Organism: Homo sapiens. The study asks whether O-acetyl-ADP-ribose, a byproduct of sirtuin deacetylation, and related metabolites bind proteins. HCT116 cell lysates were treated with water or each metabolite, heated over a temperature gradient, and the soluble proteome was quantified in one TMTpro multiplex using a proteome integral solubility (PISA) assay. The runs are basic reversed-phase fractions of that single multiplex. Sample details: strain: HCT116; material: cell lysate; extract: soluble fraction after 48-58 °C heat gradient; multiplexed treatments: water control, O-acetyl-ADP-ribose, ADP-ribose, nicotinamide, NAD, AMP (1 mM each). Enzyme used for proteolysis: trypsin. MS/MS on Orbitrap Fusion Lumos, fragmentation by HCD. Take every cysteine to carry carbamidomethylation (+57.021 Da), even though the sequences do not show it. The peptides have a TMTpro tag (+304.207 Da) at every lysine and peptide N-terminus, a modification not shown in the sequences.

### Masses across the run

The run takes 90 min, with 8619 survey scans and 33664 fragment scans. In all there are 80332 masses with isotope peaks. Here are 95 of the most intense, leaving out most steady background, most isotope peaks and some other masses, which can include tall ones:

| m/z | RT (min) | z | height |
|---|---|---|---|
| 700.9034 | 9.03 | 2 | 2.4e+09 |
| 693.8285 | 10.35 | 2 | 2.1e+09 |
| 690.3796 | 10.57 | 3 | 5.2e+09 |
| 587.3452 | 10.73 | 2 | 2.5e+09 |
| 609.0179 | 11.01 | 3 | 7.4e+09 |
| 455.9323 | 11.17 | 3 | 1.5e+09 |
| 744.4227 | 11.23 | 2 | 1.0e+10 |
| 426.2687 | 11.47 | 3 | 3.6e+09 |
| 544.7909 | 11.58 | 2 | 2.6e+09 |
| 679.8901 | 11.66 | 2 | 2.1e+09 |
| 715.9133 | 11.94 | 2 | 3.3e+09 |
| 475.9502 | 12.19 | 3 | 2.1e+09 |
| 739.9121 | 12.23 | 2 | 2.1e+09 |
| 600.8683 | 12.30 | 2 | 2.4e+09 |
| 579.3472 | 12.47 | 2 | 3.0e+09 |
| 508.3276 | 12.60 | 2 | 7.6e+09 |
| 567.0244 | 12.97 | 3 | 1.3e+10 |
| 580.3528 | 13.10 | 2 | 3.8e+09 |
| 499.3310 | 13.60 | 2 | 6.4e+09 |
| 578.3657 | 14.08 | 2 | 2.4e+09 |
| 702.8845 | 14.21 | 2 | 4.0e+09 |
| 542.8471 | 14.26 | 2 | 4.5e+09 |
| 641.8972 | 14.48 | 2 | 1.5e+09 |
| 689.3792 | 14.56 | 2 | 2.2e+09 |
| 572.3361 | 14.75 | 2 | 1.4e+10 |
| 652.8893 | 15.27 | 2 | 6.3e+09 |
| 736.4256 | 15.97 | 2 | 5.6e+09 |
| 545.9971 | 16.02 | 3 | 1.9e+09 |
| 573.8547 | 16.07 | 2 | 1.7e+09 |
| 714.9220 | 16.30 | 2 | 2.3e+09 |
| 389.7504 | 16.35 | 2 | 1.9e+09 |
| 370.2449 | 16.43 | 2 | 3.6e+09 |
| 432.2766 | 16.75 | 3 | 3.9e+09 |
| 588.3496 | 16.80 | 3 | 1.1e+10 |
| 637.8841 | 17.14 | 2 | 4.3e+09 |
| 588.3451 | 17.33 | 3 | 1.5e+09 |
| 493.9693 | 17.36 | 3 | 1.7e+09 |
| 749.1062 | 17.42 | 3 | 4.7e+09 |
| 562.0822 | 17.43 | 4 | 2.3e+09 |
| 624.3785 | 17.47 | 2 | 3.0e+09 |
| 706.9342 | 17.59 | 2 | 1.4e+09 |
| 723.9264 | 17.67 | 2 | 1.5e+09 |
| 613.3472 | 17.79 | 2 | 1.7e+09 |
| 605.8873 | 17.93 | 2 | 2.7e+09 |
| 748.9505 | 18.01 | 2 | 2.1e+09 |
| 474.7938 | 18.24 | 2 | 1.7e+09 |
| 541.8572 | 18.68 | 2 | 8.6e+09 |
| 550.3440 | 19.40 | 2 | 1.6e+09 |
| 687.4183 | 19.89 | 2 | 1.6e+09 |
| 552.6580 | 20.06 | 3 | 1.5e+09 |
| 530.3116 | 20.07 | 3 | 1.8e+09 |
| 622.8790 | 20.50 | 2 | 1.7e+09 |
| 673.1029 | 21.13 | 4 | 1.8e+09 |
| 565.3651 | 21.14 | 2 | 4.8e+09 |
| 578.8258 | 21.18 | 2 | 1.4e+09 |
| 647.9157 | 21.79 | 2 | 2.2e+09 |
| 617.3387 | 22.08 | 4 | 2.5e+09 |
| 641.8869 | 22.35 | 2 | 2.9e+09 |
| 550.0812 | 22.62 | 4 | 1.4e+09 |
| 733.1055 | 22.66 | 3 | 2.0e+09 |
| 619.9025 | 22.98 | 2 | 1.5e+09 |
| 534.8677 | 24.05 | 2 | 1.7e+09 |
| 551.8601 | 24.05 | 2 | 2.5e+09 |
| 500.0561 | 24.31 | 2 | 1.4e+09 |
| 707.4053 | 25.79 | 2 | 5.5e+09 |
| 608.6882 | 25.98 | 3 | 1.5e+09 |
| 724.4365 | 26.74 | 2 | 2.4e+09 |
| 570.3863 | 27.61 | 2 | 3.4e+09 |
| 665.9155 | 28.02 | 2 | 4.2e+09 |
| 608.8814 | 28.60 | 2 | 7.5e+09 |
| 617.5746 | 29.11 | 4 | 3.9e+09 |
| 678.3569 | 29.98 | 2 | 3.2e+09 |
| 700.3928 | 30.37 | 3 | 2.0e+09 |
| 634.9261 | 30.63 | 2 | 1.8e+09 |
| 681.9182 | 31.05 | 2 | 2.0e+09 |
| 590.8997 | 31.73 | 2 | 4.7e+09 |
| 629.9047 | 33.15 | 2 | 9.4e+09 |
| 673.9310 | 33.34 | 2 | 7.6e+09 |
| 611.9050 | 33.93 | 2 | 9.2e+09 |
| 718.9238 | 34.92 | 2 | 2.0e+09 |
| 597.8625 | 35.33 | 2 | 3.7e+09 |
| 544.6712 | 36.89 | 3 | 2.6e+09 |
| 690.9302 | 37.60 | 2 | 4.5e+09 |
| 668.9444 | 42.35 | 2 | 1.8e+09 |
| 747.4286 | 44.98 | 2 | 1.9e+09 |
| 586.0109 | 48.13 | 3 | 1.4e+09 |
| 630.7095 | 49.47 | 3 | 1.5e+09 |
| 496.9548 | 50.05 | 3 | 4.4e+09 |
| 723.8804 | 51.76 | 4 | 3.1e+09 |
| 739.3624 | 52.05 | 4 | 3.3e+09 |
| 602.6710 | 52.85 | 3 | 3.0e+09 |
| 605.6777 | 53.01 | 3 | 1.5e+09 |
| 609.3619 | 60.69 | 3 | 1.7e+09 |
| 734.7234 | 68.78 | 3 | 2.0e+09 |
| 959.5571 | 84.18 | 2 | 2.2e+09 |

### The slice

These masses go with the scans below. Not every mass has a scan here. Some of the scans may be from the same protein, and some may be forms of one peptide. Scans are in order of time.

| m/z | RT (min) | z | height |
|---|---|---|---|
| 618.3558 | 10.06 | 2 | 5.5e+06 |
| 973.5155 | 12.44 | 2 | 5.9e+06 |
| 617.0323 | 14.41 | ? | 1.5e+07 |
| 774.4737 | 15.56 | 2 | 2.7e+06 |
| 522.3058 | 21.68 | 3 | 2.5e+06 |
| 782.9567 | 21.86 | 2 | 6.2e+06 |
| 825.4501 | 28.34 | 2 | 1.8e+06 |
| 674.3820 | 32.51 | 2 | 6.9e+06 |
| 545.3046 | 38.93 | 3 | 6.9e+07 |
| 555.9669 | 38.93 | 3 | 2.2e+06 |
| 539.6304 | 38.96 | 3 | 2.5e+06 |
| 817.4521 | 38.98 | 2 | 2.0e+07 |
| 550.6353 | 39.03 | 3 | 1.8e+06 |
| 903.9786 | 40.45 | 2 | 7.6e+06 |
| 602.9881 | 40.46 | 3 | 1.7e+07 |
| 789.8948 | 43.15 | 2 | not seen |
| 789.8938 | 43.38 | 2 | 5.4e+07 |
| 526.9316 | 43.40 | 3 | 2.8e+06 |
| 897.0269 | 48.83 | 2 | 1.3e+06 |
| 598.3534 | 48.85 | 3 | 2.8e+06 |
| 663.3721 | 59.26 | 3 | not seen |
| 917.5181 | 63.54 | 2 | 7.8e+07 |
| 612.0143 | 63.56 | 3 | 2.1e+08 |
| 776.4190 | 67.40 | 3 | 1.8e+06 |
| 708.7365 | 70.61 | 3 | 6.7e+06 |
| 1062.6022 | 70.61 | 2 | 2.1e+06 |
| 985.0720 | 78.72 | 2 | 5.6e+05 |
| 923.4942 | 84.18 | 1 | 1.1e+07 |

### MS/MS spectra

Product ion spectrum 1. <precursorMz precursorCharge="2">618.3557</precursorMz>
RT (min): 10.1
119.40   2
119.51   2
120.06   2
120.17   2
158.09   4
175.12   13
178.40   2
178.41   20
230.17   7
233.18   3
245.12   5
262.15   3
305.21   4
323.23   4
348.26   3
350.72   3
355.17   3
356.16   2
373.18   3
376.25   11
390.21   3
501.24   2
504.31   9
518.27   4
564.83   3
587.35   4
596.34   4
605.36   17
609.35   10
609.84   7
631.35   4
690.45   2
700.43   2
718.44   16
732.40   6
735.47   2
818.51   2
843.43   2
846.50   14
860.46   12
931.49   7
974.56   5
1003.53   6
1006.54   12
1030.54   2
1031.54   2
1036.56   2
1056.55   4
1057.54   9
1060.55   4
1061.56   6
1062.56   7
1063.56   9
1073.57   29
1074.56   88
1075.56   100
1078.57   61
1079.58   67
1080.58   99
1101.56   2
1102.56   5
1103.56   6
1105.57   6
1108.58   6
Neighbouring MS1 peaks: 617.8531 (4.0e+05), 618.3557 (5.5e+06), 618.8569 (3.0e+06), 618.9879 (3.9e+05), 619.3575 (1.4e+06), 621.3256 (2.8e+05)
Peak labels:
175.12: y1
262.15: y2
390.21: y3
518.27: y4
631.35: y5
732.40: y6
860.46: y7
376.25: b1
504.31: b2
605.36: b3
718.44: b4
846.50: b5
974.56: b6
158.09: y1-NH3
245.12: y2-NH3
373.18: y3-NH3
501.24: y4-NH3
843.43: y7-NH3
587.35: b3-H2O
700.43: b4-H2O
348.26: a1
690.45: a4
818.51: a5
609.35: prec-H2O^2
609.84: prec-NH3^2
305.21: intact tag
Best candidate: AQTLQQSR
Assignment confidence: confident

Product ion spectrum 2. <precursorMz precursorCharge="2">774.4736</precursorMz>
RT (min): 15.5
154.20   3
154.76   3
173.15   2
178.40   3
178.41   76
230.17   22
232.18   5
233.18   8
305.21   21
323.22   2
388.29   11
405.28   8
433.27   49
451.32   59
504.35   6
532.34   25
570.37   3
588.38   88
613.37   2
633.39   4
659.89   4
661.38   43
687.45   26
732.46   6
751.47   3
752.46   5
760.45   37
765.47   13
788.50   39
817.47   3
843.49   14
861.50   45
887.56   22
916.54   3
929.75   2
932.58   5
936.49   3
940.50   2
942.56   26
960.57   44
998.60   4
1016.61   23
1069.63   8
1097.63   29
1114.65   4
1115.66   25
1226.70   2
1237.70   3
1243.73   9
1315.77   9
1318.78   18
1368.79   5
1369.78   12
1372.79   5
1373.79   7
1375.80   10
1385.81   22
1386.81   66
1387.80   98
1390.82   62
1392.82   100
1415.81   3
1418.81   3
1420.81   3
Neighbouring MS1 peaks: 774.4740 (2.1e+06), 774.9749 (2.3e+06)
Peak labels:
451.32: y1
588.38: y2
687.45: y3
788.50: y4
887.56: y5
1016.61: y6
1115.66: y7
433.27: b1
532.34: b2
661.38: b3
760.45: b4
861.50: b5
960.57: b6
1097.63: b7
570.37: y2-H2O
998.60: y6-H2O
843.49: b5-H2O
942.56: b6-H2O
405.28: a1
504.35: a2
633.39: a3
732.46: a4
932.58: a6
1069.63: a7
765.47: prec-H2O^2
305.21: intact tag
Best candidate: QVEVTVHK
Assignment confidence: confident

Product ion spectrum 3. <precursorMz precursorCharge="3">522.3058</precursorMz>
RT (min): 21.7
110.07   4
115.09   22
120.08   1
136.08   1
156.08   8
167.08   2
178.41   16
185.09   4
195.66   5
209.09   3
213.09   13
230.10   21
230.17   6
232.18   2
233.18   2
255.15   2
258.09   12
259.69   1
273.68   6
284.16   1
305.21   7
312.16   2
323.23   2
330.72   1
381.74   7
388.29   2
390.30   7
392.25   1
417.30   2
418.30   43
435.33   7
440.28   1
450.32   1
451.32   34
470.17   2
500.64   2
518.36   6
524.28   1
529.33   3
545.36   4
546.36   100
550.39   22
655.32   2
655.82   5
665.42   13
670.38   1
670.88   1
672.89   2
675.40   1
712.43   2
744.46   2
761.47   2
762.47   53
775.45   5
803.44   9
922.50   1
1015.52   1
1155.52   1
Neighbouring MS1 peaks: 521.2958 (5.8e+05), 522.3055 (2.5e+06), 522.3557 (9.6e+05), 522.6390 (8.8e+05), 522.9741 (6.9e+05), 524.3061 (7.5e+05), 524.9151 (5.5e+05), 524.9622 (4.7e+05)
Peak labels:
451.32: y1
550.39: y2
665.42: y3
762.47: y4
381.74: y4^2
922.50: y5
418.30: b1
546.36: b2
803.44: b4
1015.52: b6
744.46: y4-H2O
529.33: b2-NH3
390.30: a1
518.36: a2
775.45: a4
185.09: PD-CO internal
213.09: PD internal
230.10: PC-CO internal
258.09: PC internal
312.16: PDV internal
470.17: PCPD internal
305.21: intact tag
Best candidate: IQPCPDVK
Assignment confidence: confident

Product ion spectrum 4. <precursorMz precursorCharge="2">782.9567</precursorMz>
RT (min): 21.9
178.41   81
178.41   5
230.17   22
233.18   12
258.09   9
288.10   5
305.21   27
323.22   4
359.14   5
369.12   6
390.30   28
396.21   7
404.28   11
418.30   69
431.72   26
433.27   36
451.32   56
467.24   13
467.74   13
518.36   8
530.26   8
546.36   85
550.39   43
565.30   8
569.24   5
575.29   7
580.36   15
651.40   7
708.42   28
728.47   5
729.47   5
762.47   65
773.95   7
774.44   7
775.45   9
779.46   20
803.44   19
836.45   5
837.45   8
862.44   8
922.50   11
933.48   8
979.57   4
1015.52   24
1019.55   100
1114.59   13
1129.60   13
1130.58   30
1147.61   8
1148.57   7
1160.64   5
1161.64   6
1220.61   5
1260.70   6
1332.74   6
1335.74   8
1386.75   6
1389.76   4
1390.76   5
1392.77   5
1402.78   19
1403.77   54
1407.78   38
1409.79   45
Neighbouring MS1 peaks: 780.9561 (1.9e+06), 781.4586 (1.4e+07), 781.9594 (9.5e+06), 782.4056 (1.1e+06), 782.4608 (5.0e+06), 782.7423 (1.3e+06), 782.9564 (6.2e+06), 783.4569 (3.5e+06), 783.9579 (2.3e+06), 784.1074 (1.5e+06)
The same neutral mass as scan 3, at another charge and at about the same time. Recurring here: scan 3's b1, b2, b4, b6, y1, y2, y4 and y5.
Peak labels:
451.32: y1
550.39: y2
762.47: y4
922.50: y5
1019.55: y6
1147.61: y7
418.30: b1
546.36: b2
803.44: b4
1015.52: b6
1114.59: b7
1129.60: y7-H2O
1130.58: y7-NH3
565.30: y7-H2O^2
390.30: a1
518.36: a2
775.45: a4
773.95: prec-H2O^2
774.44: prec-NH3^2
258.09: PC internal
569.24: PCPDV internal
305.21: intact tag
Best candidate: IQPCPDVK
Assignment confidence: confident

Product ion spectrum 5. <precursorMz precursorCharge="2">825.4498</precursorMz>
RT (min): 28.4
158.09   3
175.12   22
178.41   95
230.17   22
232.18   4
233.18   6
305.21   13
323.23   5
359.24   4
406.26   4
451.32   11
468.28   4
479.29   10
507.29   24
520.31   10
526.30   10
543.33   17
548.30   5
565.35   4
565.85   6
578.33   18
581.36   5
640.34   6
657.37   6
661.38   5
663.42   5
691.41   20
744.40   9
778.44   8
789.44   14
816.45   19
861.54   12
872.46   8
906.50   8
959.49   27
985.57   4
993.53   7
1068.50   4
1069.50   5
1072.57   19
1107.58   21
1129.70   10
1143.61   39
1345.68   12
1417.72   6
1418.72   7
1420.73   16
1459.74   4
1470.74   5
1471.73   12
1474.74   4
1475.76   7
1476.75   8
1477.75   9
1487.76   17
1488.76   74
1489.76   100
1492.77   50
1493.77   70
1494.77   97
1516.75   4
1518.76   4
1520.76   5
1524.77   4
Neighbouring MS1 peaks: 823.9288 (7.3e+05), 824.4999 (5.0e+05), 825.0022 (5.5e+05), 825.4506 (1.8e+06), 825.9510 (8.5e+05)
Peak labels:
175.12: y1
359.24: y3
543.33: y5
657.37: y6
744.40: y7
872.46: y8
959.49: y9
1072.57: y10
1143.61: y11
507.29: b1
578.33: b2
691.41: b3
778.44: b4
906.50: b5
993.53: b6
1107.58: b7
158.09: y1-NH3
526.30: y5-NH3
640.34: y6-NH3
1345.68: b10-NH3
479.29: a1
663.42: a3
816.45: prec-H2O^2
305.21: intact tag
Best candidate: W(ox)ALSQSNPSALR
Assignment confidence: probable

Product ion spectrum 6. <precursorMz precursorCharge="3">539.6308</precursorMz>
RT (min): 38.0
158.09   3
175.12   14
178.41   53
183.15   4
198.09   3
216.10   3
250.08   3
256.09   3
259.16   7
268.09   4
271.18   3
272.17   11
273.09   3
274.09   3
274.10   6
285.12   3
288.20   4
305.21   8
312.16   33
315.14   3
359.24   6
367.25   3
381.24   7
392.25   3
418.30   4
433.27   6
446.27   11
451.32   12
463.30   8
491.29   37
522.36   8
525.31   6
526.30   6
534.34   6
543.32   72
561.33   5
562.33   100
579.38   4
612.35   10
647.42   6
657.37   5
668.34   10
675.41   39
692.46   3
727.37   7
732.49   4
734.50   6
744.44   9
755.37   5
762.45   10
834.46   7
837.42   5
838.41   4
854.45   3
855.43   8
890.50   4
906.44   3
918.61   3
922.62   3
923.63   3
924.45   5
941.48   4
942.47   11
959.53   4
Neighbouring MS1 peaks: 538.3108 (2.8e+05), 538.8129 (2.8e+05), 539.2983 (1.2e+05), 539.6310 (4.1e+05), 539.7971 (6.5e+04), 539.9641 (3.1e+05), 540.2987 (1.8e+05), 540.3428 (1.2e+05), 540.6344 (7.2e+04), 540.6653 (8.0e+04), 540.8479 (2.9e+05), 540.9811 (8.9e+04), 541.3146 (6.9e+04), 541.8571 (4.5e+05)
Against scan 5, this peptide measures about 33.01 Da lighter. Recurring here: scan 5's y1, y3 and y5.
Peak labels:
175.12: y1
288.20: y2
359.24: y3
446.27: y4
543.32: y5
272.17: y5^2
727.37: y7
855.43: y8
942.47: y9
491.29: b1
562.33: b2
675.41: b3
762.45: b4
890.50: b5
158.09: y1-NH3
271.18: y2-NH3
525.31: y5-H2O
526.30: y5-NH3
312.16: y6-NH3^2
837.42: y8-H2O
838.41: y8-NH3
924.45: y9-H2O
744.44: b4-H2O
959.53: b6-H2O
463.30: a1
534.34: a2
647.42: a3
198.09: SQ-H2O internal
216.10: SQ internal
305.21: intact tag
Best candidate: WALSQSN(-nh3)PSALR
Assignment confidence: possible
Competing matches: WALSQ(-nh3)SNPSALR (unlikely)
Localization is not certain.

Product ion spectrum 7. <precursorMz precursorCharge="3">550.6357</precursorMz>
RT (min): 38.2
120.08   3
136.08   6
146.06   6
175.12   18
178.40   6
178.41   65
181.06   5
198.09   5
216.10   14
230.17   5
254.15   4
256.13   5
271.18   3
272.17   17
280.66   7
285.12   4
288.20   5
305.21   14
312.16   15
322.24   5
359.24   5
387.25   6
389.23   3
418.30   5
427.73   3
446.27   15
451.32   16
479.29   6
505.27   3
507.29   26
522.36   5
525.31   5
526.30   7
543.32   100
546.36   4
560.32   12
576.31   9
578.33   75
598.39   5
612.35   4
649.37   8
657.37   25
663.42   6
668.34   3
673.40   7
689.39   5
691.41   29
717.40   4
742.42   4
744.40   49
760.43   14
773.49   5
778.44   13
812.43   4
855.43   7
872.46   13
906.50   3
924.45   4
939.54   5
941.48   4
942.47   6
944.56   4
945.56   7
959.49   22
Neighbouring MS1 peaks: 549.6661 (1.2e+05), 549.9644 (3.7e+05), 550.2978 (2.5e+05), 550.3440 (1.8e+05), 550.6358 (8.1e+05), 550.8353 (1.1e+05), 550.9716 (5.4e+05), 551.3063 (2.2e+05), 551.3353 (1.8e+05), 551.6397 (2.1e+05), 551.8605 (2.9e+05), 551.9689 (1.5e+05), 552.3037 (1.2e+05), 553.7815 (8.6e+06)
Same neutral mass as scan 5, in a different charge state, but 10 min later. Shared peaks include scan 5's b5, y1, y3, y5, y6, y7, y8 and y9.
Peak labels:
175.12: y1
288.20: y2
359.24: y3
446.27: y4
543.32: y5
272.17: y5^2
657.37: y6
744.40: y7
872.46: y8
959.49: y9
507.29: b1
578.33: b2
691.41: b3
778.44: b4
906.50: b5
271.18: y2-NH3
525.31: y5-H2O
526.30: y5-NH3
855.43: y8-NH3
427.73: y8-H2O^2
941.48: y9-H2O
942.47: y9-NH3
560.32: b2-H2O
673.40: b3-H2O
760.43: b4-H2O
479.29: a1
663.42: a3
198.09: SQ-H2O internal
216.10: SQ internal
256.13: PSA internal
305.21: intact tag
Best candidate: W(ox)ALSQSNPSALR
Assignment confidence: probable

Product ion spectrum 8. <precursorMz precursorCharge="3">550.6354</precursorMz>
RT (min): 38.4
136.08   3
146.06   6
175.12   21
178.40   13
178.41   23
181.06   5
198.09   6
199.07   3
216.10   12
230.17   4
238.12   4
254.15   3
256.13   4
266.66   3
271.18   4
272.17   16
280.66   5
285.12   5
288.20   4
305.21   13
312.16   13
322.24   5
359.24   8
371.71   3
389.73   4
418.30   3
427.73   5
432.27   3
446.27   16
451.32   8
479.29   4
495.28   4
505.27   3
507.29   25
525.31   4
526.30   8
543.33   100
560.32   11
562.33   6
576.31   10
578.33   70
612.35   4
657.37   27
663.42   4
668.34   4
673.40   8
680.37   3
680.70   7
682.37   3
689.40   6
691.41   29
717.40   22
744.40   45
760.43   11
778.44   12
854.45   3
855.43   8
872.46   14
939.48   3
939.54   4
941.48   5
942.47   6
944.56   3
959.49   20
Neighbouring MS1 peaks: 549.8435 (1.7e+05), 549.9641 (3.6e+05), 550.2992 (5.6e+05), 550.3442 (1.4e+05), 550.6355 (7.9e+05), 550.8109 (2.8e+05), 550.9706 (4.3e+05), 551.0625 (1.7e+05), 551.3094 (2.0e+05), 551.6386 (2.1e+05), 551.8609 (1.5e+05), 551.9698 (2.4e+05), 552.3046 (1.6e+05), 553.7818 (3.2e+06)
The same neutral mass as scan 5, in a different charge state, but 10 min later. Shared peaks include that scan's b4, y1, y3, y5, y6, y7, y8 and y9.
Peak labels:
175.12: y1
288.20: y2
359.24: y3
446.27: y4
543.33: y5
272.17: y5^2
657.37: y6
744.40: y7
872.46: y8
959.49: y9
507.29: b1
578.33: b2
691.41: b3
778.44: b4
271.18: y2-NH3
525.31: y5-H2O
526.30: y5-NH3
854.45: y8-H2O
855.43: y8-NH3
427.73: y8-H2O^2
941.48: y9-H2O
942.47: y9-NH3
560.32: b2-H2O
673.40: b3-H2O
760.43: b4-H2O
479.29: a1
663.42: a3
198.09: SQ-H2O internal
216.10: SQ internal
238.12: PSA-H2O internal
256.13: PSA internal
305.21: intact tag
Best candidate: W(ox)ALSQSNPSALR
Assignment confidence: probable

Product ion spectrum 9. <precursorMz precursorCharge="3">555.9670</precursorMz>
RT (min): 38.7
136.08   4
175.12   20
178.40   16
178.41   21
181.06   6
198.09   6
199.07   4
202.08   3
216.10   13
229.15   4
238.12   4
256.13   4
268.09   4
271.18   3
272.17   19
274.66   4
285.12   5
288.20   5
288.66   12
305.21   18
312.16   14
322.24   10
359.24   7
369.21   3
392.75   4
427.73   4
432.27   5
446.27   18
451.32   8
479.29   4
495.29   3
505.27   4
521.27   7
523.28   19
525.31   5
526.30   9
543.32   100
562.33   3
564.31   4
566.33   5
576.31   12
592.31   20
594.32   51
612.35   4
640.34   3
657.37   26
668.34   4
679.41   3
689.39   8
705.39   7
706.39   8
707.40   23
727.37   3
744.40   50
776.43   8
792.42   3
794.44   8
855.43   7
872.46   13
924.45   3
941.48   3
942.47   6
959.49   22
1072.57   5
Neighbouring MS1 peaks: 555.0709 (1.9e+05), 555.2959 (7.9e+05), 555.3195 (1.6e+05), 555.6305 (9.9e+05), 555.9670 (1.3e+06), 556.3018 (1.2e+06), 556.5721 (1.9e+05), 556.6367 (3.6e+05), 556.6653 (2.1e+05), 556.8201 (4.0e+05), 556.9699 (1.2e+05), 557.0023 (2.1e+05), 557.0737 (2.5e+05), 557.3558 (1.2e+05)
Relative to scan 7, this peptide measures about 15.99 Da heavier. The peaks in common include that scan's y3, y4, y5, y5^2, y6, y7, y8 and y9. Moved by the same mass: scan 7's b1 to 523.28, b2 to 594.32, b3 to 707.40, b4 to 794.44.
Peak labels:
175.12: y1
288.20: y2
359.24: y3
446.27: y4
543.32: y5
272.17: y5^2
657.37: y6
744.40: y7
872.46: y8
959.49: y9
1072.57: y10
523.28: b1
594.32: b2
707.40: b3
794.44: b4
271.18: y2-NH3
525.31: y5-H2O
526.30: y5-NH3
640.34: y6-NH3
727.37: y7-NH3
855.43: y8-NH3
427.73: y8-H2O^2
941.48: y9-H2O
942.47: y9-NH3
576.31: b2-H2O
689.39: b3-H2O
776.43: b4-H2O
495.29: a1
566.33: a2
679.41: a3
198.09: SQ-H2O internal
202.08: SN internal
216.10: SQ internal
238.12: PSA-H2O internal
256.13: PSA internal
369.21: PSAL internal
305.21: intact tag
Best candidate: W(diox)ALSQSNPSALR
Assignment confidence: probable

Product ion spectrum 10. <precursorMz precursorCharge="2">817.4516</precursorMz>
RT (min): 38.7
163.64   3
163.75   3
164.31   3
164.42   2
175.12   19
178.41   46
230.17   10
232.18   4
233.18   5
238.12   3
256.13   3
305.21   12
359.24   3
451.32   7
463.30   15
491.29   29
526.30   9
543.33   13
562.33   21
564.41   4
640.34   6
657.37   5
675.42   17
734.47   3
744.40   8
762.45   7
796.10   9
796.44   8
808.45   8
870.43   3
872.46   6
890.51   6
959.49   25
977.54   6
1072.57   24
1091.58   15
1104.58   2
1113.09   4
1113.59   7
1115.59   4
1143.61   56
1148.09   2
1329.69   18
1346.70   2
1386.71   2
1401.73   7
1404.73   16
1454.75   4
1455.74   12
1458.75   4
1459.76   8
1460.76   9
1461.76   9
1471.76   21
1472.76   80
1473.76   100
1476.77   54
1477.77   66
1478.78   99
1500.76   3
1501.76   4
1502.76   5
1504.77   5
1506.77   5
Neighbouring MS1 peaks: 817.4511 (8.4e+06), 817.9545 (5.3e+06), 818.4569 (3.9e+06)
Compared with scan 8, this peptide measures about 16.00 Da lighter. Recurring here: scan 8's y1, y3, y5, y6, y7, y8 and y9. Shifted by that mass: scan 8's b1 to 491.29, b2 to 562.33, b3 to 675.42, b4 to 762.45.
Peak labels:
175.12: y1
359.24: y3
543.33: y5
657.37: y6
744.40: y7
872.46: y8
959.49: y9
1072.57: y10
1143.61: y11
491.29: b1
562.33: b2
675.42: b3
762.45: b4
890.51: b5
977.54: b6
1091.58: b7
1346.70: b10
526.30: y5-NH3
640.34: y6-NH3
463.30: a1
808.45: prec-H2O^2
238.12: PSA-H2O internal
256.13: PSA internal
305.21: intact tag
Best candidate: WALSQSNPSALR
Assignment confidence: confident

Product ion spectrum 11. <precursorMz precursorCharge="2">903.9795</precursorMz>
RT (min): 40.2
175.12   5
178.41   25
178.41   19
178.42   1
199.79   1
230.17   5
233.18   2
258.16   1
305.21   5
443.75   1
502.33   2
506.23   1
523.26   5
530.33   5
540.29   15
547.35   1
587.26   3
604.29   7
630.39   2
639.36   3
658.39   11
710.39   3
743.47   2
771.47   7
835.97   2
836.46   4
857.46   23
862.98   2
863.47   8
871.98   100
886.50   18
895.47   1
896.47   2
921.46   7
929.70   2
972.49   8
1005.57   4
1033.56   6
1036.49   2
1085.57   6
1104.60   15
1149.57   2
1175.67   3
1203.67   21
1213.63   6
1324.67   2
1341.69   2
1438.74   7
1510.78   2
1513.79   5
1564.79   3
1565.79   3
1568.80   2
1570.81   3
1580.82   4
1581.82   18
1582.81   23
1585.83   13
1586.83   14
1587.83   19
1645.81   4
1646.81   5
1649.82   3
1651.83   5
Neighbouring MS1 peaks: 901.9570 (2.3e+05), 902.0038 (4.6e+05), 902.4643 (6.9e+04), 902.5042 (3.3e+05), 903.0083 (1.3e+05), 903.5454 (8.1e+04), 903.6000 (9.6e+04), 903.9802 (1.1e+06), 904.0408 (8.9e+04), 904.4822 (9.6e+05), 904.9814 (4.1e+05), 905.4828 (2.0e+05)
Peak labels:
175.12: y1
604.29: y5
921.46: y8
1036.49: y9
1149.57: y10
530.33: b2
658.39: b3
771.47: b4
886.50: b5
1033.56: b6
1104.60: b7
1203.67: b8
258.16: y2-CH4SO
540.29: y5-CH4SO
587.26: y5-NH3
639.36: y6-CH4SO
710.39: y7-CH4SO
857.46: y8-CH4SO
972.49: y9-CH4SO
1085.57: y10-CH4SO
1213.63: y11-CH4SO
1341.69: y12-CH4SO
502.33: a2
630.39: a3
743.47: a4
1005.57: a6
1175.67: a8
871.98: prec-CH4SO^2
895.47: prec-NH3^2
305.21: intact tag
Best candidate: PQQIDFAVPANM(ox)R
Assignment confidence: confident

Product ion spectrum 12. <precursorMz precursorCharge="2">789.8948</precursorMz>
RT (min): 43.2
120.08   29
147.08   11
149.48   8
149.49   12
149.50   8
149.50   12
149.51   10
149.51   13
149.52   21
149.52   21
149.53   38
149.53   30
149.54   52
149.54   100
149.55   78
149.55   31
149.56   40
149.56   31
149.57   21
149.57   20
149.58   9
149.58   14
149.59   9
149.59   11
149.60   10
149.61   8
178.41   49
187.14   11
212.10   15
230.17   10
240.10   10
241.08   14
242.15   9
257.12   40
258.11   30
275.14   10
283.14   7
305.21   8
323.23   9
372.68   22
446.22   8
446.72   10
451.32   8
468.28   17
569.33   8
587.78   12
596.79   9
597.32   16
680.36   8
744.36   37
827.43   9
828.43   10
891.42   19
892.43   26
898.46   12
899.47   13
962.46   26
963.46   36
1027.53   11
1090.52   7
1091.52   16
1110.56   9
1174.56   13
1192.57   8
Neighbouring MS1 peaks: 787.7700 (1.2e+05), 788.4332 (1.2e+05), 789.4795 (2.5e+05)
Peak labels:
147.08: y1
275.14: y2
468.28: b1
597.32: b2
744.36: b3
891.42: b4
962.46: b5
1090.52: b6
257.12: y2-H2O
258.11: y2-NH3
680.36: b3-CH4SO
827.43: b4-CH4SO
898.46: b5-CH4SO
569.33: a2
120.08: imm F
305.21: intact tag
899.47: b5-CH4SO+i
Best candidate: YEM(ox)FAQTLQQ
Assignment confidence: confident

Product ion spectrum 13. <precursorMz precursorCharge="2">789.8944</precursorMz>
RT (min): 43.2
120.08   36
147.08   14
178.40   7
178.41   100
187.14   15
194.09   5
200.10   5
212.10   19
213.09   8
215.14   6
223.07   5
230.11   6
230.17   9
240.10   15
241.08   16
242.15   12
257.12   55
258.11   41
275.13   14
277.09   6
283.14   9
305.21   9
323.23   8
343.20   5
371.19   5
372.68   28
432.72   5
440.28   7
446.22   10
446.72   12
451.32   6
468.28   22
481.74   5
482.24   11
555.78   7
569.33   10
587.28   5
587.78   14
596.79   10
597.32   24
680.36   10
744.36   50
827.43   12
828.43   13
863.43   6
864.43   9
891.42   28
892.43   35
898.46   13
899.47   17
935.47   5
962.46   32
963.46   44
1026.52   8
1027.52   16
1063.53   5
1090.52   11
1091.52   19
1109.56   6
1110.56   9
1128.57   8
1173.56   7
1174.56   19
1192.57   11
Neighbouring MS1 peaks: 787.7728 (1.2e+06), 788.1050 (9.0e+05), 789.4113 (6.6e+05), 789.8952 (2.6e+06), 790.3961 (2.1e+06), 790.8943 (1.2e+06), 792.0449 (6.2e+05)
The same precursor as scan 12 and at about the same time. The peaks in common include scan 12's b1, b2, b3, b4, b5, b6, y1 and y2.
Peak labels:
147.08: y1
275.13: y2
468.28: b1
597.32: b2
744.36: b3
891.42: b4
962.46: b5
1090.52: b6
257.12: y2-H2O
258.11: y2-NH3
371.19: y3-NH3
680.36: b3-CH4SO
827.43: b4-CH4SO
898.46: b5-CH4SO
1026.52: b6-CH4SO
1173.56: b7-H2O
440.28: a1
569.33: a2
863.43: a4
343.20: QTL internal
120.08: imm F
305.21: intact tag
Best candidate: YEM(ox)FAQTLQQ
Assignment confidence: confident

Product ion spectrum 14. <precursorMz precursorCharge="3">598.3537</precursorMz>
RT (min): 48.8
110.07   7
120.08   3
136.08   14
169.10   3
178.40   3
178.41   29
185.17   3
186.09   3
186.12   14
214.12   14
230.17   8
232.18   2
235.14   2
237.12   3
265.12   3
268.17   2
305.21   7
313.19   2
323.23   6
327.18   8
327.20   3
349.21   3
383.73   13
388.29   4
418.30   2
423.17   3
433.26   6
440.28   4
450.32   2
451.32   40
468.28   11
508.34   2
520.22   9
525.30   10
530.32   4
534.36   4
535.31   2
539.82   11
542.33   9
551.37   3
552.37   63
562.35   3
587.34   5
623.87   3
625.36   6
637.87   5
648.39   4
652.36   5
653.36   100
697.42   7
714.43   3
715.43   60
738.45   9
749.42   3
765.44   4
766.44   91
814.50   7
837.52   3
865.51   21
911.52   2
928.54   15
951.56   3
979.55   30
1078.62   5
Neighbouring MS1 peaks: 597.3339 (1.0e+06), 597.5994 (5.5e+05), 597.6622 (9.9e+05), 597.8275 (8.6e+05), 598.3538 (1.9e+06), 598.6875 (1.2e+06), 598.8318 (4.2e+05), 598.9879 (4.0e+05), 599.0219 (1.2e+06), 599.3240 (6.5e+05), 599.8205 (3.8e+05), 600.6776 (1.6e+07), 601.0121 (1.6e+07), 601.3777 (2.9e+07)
Peak labels:
451.32: y1
552.37: y2
715.43: y3
814.50: y4
928.54: y5
468.28: b1
525.30: b2
653.36: b3
766.44: b4
865.51: b5
979.55: b6
1078.62: b7
534.36: y2-H2O
697.42: y3-H2O
349.21: y3-H2O^2
911.52: y5-NH3
749.42: b4-NH3
440.28: a1
625.36: a3
738.45: a4
837.52: a5
951.56: a6
186.09: GQ internal
186.12: VN-CO internal
214.12: VN internal
237.12: YT-CO internal
265.12: YT internal
313.19: VNV internal
327.20: LVN internal
136.08: imm Y
305.21: intact tag
Best candidate: YGQLVNVYTK
Assignment confidence: confident

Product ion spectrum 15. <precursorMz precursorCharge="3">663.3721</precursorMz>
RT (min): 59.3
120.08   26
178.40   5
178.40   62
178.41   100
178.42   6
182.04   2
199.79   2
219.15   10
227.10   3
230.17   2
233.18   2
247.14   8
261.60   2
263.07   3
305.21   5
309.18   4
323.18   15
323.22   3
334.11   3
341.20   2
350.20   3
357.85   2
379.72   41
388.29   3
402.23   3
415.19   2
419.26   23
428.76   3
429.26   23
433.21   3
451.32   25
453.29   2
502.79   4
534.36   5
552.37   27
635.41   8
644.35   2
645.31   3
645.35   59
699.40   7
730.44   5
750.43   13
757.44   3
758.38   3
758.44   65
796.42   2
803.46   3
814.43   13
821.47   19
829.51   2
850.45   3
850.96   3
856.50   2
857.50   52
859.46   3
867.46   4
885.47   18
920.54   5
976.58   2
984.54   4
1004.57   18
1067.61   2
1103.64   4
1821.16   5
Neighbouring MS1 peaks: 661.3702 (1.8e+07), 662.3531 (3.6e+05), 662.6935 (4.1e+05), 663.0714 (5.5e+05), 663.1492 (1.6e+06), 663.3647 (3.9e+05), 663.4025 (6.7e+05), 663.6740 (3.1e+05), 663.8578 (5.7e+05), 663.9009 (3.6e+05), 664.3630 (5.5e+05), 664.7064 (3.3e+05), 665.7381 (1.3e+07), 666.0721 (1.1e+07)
Peak labels:
451.32: y1
552.37: y2
699.40: y3
350.20: y3^2
814.43: y4
885.47: y5
984.54: y6
419.26: b1
645.35: b3
758.44: b4
857.50: b5
1004.57: b6
1103.64: b7
534.36: y2-H2O
635.41: y3-CH4SO
341.20: y3-H2O^2
750.43: y4-CH4SO
796.42: y4-H2O
821.47: y5-CH4SO
867.46: y5-H2O
920.54: y6-CH4SO
1067.61: y7-CH4SO
730.44: a4
829.51: a5
976.58: a6
219.15: VF-CO internal
227.10: PE internal
247.14: VF internal
263.07: DM(ox) internal
334.11: ADM(ox) internal
433.21: FVAD internal
120.08: imm F
305.21: intact tag
Best candidate: NPEIVFVADM(ox)TK
Assignment confidence: confident

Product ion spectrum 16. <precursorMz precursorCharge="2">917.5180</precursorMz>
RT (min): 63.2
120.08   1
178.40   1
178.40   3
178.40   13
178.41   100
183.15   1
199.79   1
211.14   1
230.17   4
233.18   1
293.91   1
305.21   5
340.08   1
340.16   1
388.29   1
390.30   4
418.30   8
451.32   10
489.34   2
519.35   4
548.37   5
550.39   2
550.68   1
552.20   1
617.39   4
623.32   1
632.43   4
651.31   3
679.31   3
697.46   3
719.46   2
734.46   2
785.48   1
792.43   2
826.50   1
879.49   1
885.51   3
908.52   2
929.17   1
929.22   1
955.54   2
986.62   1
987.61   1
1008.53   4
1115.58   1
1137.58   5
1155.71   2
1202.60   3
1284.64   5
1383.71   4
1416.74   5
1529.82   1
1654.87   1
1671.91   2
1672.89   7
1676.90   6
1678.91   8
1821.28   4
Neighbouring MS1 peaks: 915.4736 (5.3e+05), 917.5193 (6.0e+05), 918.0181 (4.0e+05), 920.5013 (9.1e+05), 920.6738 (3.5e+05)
Peak labels:
451.32: y1
550.39: y2
697.46: y3
826.50: y4
955.54: y5
1115.58: y6
1202.60: y7
1416.74: y9
418.30: b1
519.35: b2
632.43: b3
719.46: b4
879.49: b5
1008.53: b6
1137.58: b7
1284.64: b8
1383.71: b9
390.30: a1
908.52: prec-H2O^2
120.08: imm F
305.21: intact tag
Best candidate: LTLSCEEFVK
Assignment confidence: confident

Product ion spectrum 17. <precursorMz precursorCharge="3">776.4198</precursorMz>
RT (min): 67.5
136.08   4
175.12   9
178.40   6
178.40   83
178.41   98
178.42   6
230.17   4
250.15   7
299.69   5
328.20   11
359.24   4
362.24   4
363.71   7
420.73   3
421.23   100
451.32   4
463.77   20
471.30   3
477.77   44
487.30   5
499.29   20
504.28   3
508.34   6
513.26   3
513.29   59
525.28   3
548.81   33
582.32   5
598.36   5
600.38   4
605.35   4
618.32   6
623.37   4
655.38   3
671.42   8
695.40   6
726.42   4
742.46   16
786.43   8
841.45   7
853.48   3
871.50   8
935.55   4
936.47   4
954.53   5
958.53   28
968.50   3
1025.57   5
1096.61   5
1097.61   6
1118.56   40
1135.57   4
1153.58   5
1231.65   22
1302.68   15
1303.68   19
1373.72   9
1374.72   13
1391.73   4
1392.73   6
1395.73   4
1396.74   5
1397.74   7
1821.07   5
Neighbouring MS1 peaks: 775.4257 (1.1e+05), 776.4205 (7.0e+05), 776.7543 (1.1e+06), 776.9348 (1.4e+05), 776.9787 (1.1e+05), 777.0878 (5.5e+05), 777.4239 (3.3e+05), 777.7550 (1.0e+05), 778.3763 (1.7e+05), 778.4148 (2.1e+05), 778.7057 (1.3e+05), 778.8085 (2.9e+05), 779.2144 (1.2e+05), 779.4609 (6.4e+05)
Peak labels:
175.12: y1
359.24: y3
487.30: y4
600.38: y5
671.42: y6
742.46: y7
871.50: y8
958.53: y9
1118.56: y10
1231.65: y11
1302.68: y12
1373.72: y13
362.24: b1
499.29: b2
250.15: b2^2
598.36: b3
299.69: b3^2
655.38: b4
328.20: b4^2
726.42: b5
363.71: b5^2
841.45: b6
421.23: b6^2
954.53: b7
477.77: b7^2
1025.57: b8
513.29: b8^2
1096.61: b9
548.81: b9^2
605.35: b10^2
504.28: b8-H2O^2
471.30: a2
1097.61: b9+i
1303.68: y12+i
1374.72: y13+i
Best candidate: GHVGADLAALCSEAALQAIR
Assignment confidence: confident

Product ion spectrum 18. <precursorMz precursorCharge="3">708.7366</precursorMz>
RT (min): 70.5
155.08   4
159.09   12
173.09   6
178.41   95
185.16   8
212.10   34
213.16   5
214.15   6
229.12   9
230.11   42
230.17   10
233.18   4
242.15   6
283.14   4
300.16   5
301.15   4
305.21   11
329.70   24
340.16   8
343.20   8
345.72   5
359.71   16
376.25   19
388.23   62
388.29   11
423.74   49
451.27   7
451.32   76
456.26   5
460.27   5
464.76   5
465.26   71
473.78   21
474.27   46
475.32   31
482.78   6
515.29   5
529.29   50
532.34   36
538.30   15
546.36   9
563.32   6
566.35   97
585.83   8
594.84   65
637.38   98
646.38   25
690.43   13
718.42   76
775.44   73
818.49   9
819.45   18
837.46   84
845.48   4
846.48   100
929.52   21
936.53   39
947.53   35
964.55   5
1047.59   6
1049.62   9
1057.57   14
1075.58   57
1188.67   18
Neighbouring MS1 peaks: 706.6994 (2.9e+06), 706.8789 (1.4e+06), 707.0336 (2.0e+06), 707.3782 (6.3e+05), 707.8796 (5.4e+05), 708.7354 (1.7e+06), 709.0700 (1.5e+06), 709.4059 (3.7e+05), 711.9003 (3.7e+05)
Peak labels:
451.32: y1
566.35: y2
637.38: y3
837.46: y5
936.53: y6
1049.62: y7
376.25: b1
475.32: b2
532.34: b3
718.42: b4
775.44: b5
846.48: b6
947.53: b7
1075.58: b8
1188.67: b9
819.45: y5-H2O
929.52: b7-H2O
1057.57: b8-H2O
690.43: a4
818.49: a6
1047.59: a8
155.08: AT-H2O internal
173.09: AT internal
185.16: LV-CO internal
212.10: TQ-H2O internal
213.16: LV internal
214.15: QL-CO internal
229.12: VE internal
230.11: TQ internal
242.15: QL internal
283.14: ATQ-H2O internal
300.16: VEA internal
301.15: ATQ internal
343.20: TQL internal
159.09: imm W
305.21: intact tag
Best candidate: AVGWGATQLVEAADK
Assignment confidence: confident

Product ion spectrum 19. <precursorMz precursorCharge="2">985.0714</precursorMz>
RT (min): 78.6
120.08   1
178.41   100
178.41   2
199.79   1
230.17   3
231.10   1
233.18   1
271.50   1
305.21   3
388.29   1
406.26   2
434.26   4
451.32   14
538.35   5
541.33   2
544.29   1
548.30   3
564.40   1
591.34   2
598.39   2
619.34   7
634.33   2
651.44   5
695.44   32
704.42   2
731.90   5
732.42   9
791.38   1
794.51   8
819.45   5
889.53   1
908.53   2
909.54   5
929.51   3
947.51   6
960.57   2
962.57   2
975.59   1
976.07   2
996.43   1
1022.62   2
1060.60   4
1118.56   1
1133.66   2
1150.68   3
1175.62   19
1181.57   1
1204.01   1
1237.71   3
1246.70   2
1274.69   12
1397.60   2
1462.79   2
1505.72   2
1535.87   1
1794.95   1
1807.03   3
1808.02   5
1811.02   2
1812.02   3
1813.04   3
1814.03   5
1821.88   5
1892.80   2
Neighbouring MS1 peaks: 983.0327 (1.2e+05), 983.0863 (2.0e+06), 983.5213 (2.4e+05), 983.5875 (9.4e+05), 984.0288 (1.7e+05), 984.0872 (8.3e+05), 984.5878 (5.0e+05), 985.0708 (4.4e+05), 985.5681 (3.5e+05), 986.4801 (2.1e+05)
Peak labels:
451.32: y1
598.39: y2
695.44: y3
794.51: y4
909.54: y5
1022.62: y6
1150.68: y7
1237.71: y8
1535.87: y11
434.26: b1
548.30: b2
619.34: b3
732.42: b4
819.45: b5
947.51: b6
1060.60: b7
1175.62: b8
1274.69: b9
1133.66: y7-NH3
406.26: a1
591.34: a3
704.42: a4
1246.70: a9
976.07: prec-H2O^2
120.08: imm F
305.21: intact tag
Best candidate: ENALSQLDVPFK
Assignment confidence: confident

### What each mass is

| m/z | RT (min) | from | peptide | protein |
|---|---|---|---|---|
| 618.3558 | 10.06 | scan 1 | AQTLQQSR | VCP |
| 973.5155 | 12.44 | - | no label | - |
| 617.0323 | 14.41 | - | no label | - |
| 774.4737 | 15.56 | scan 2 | QVEVTVHK | PLEC |
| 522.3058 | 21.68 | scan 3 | IQPCPDVK | VCP |
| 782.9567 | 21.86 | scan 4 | IQPCPDVK | VCP |
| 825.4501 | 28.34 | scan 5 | W(ox)ALSQSNPSALR | VCP |
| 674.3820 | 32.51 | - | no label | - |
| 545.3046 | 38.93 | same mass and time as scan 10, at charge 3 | WALSQSNPSALR | VCP |
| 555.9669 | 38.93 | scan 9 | W(diox)ALSQSNPSALR | VCP |
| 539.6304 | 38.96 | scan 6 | WALSQSN(-nh3)PSALR (uncertain) | VCP, if the peptide is right |
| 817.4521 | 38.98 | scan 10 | WALSQSNPSALR | VCP |
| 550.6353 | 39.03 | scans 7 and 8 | W(ox)ALSQSNPSALR | VCP |
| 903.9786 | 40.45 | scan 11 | PQQIDFAVPANM(ox)R | ETHE1 |
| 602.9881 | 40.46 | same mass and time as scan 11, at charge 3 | PQQIDFAVPANM(ox)R | ETHE1 |
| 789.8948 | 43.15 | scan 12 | YEM(ox)FAQTLQQ | VCP |
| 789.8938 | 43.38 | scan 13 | YEM(ox)FAQTLQQ | VCP |
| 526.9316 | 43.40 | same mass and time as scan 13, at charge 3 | YEM(ox)FAQTLQQ | VCP |
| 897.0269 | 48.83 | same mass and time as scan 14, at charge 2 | YGQLVNVYTK | HIP1R |
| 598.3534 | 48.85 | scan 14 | YGQLVNVYTK | HIP1R |
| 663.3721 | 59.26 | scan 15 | NPEIVFVADM(ox)TK | VPS13A |
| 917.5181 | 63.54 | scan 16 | LTLSCEEFVK | ETHE1 |
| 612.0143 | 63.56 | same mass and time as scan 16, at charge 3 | LTLSCEEFVK | ETHE1 |
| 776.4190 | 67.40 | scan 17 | GHVGADLAALCSEAALQAIR | VCP |
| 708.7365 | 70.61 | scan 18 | AVGWGATQLVEAADK | HIP1R |
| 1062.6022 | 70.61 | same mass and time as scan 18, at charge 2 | AVGWGATQLVEAADK | HIP1R |
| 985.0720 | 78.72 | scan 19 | ENALSQLDVPFK | VPS13A |
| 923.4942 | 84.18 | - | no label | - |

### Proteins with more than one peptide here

- Scans 1, 3, 4, 5, 7, 8, 9, 10, 12, 13 and 17: 5 peptides of Transitional endoplasmic reticulum ATPase (VCP, P55072). These scans cover residues 102-109, 405-424, 454-465 and 755-766 of its 806 residues. Scan 6 may belong here too.
- Scans 11 and 16: 2 peptides of Persulfide dioxygenase ETHE1, mitochondrial (ETHE1, O95571). These scans cover residues 215-224 and 234-246 of its 254 residues.
- Scans 14 and 18: 2 peptides of Huntingtin-interacting protein 1-related protein (HIP1R, O75146). These scans cover residues 126-135 and 878-892 of its 1068 residues.
- Scans 15 and 19: 2 peptides of Intermembrane lipid transfer protein VPS13A (VPS13A, Q96RL7). These scans cover residues 45-56 and 1560-1571 of its 3174 residues.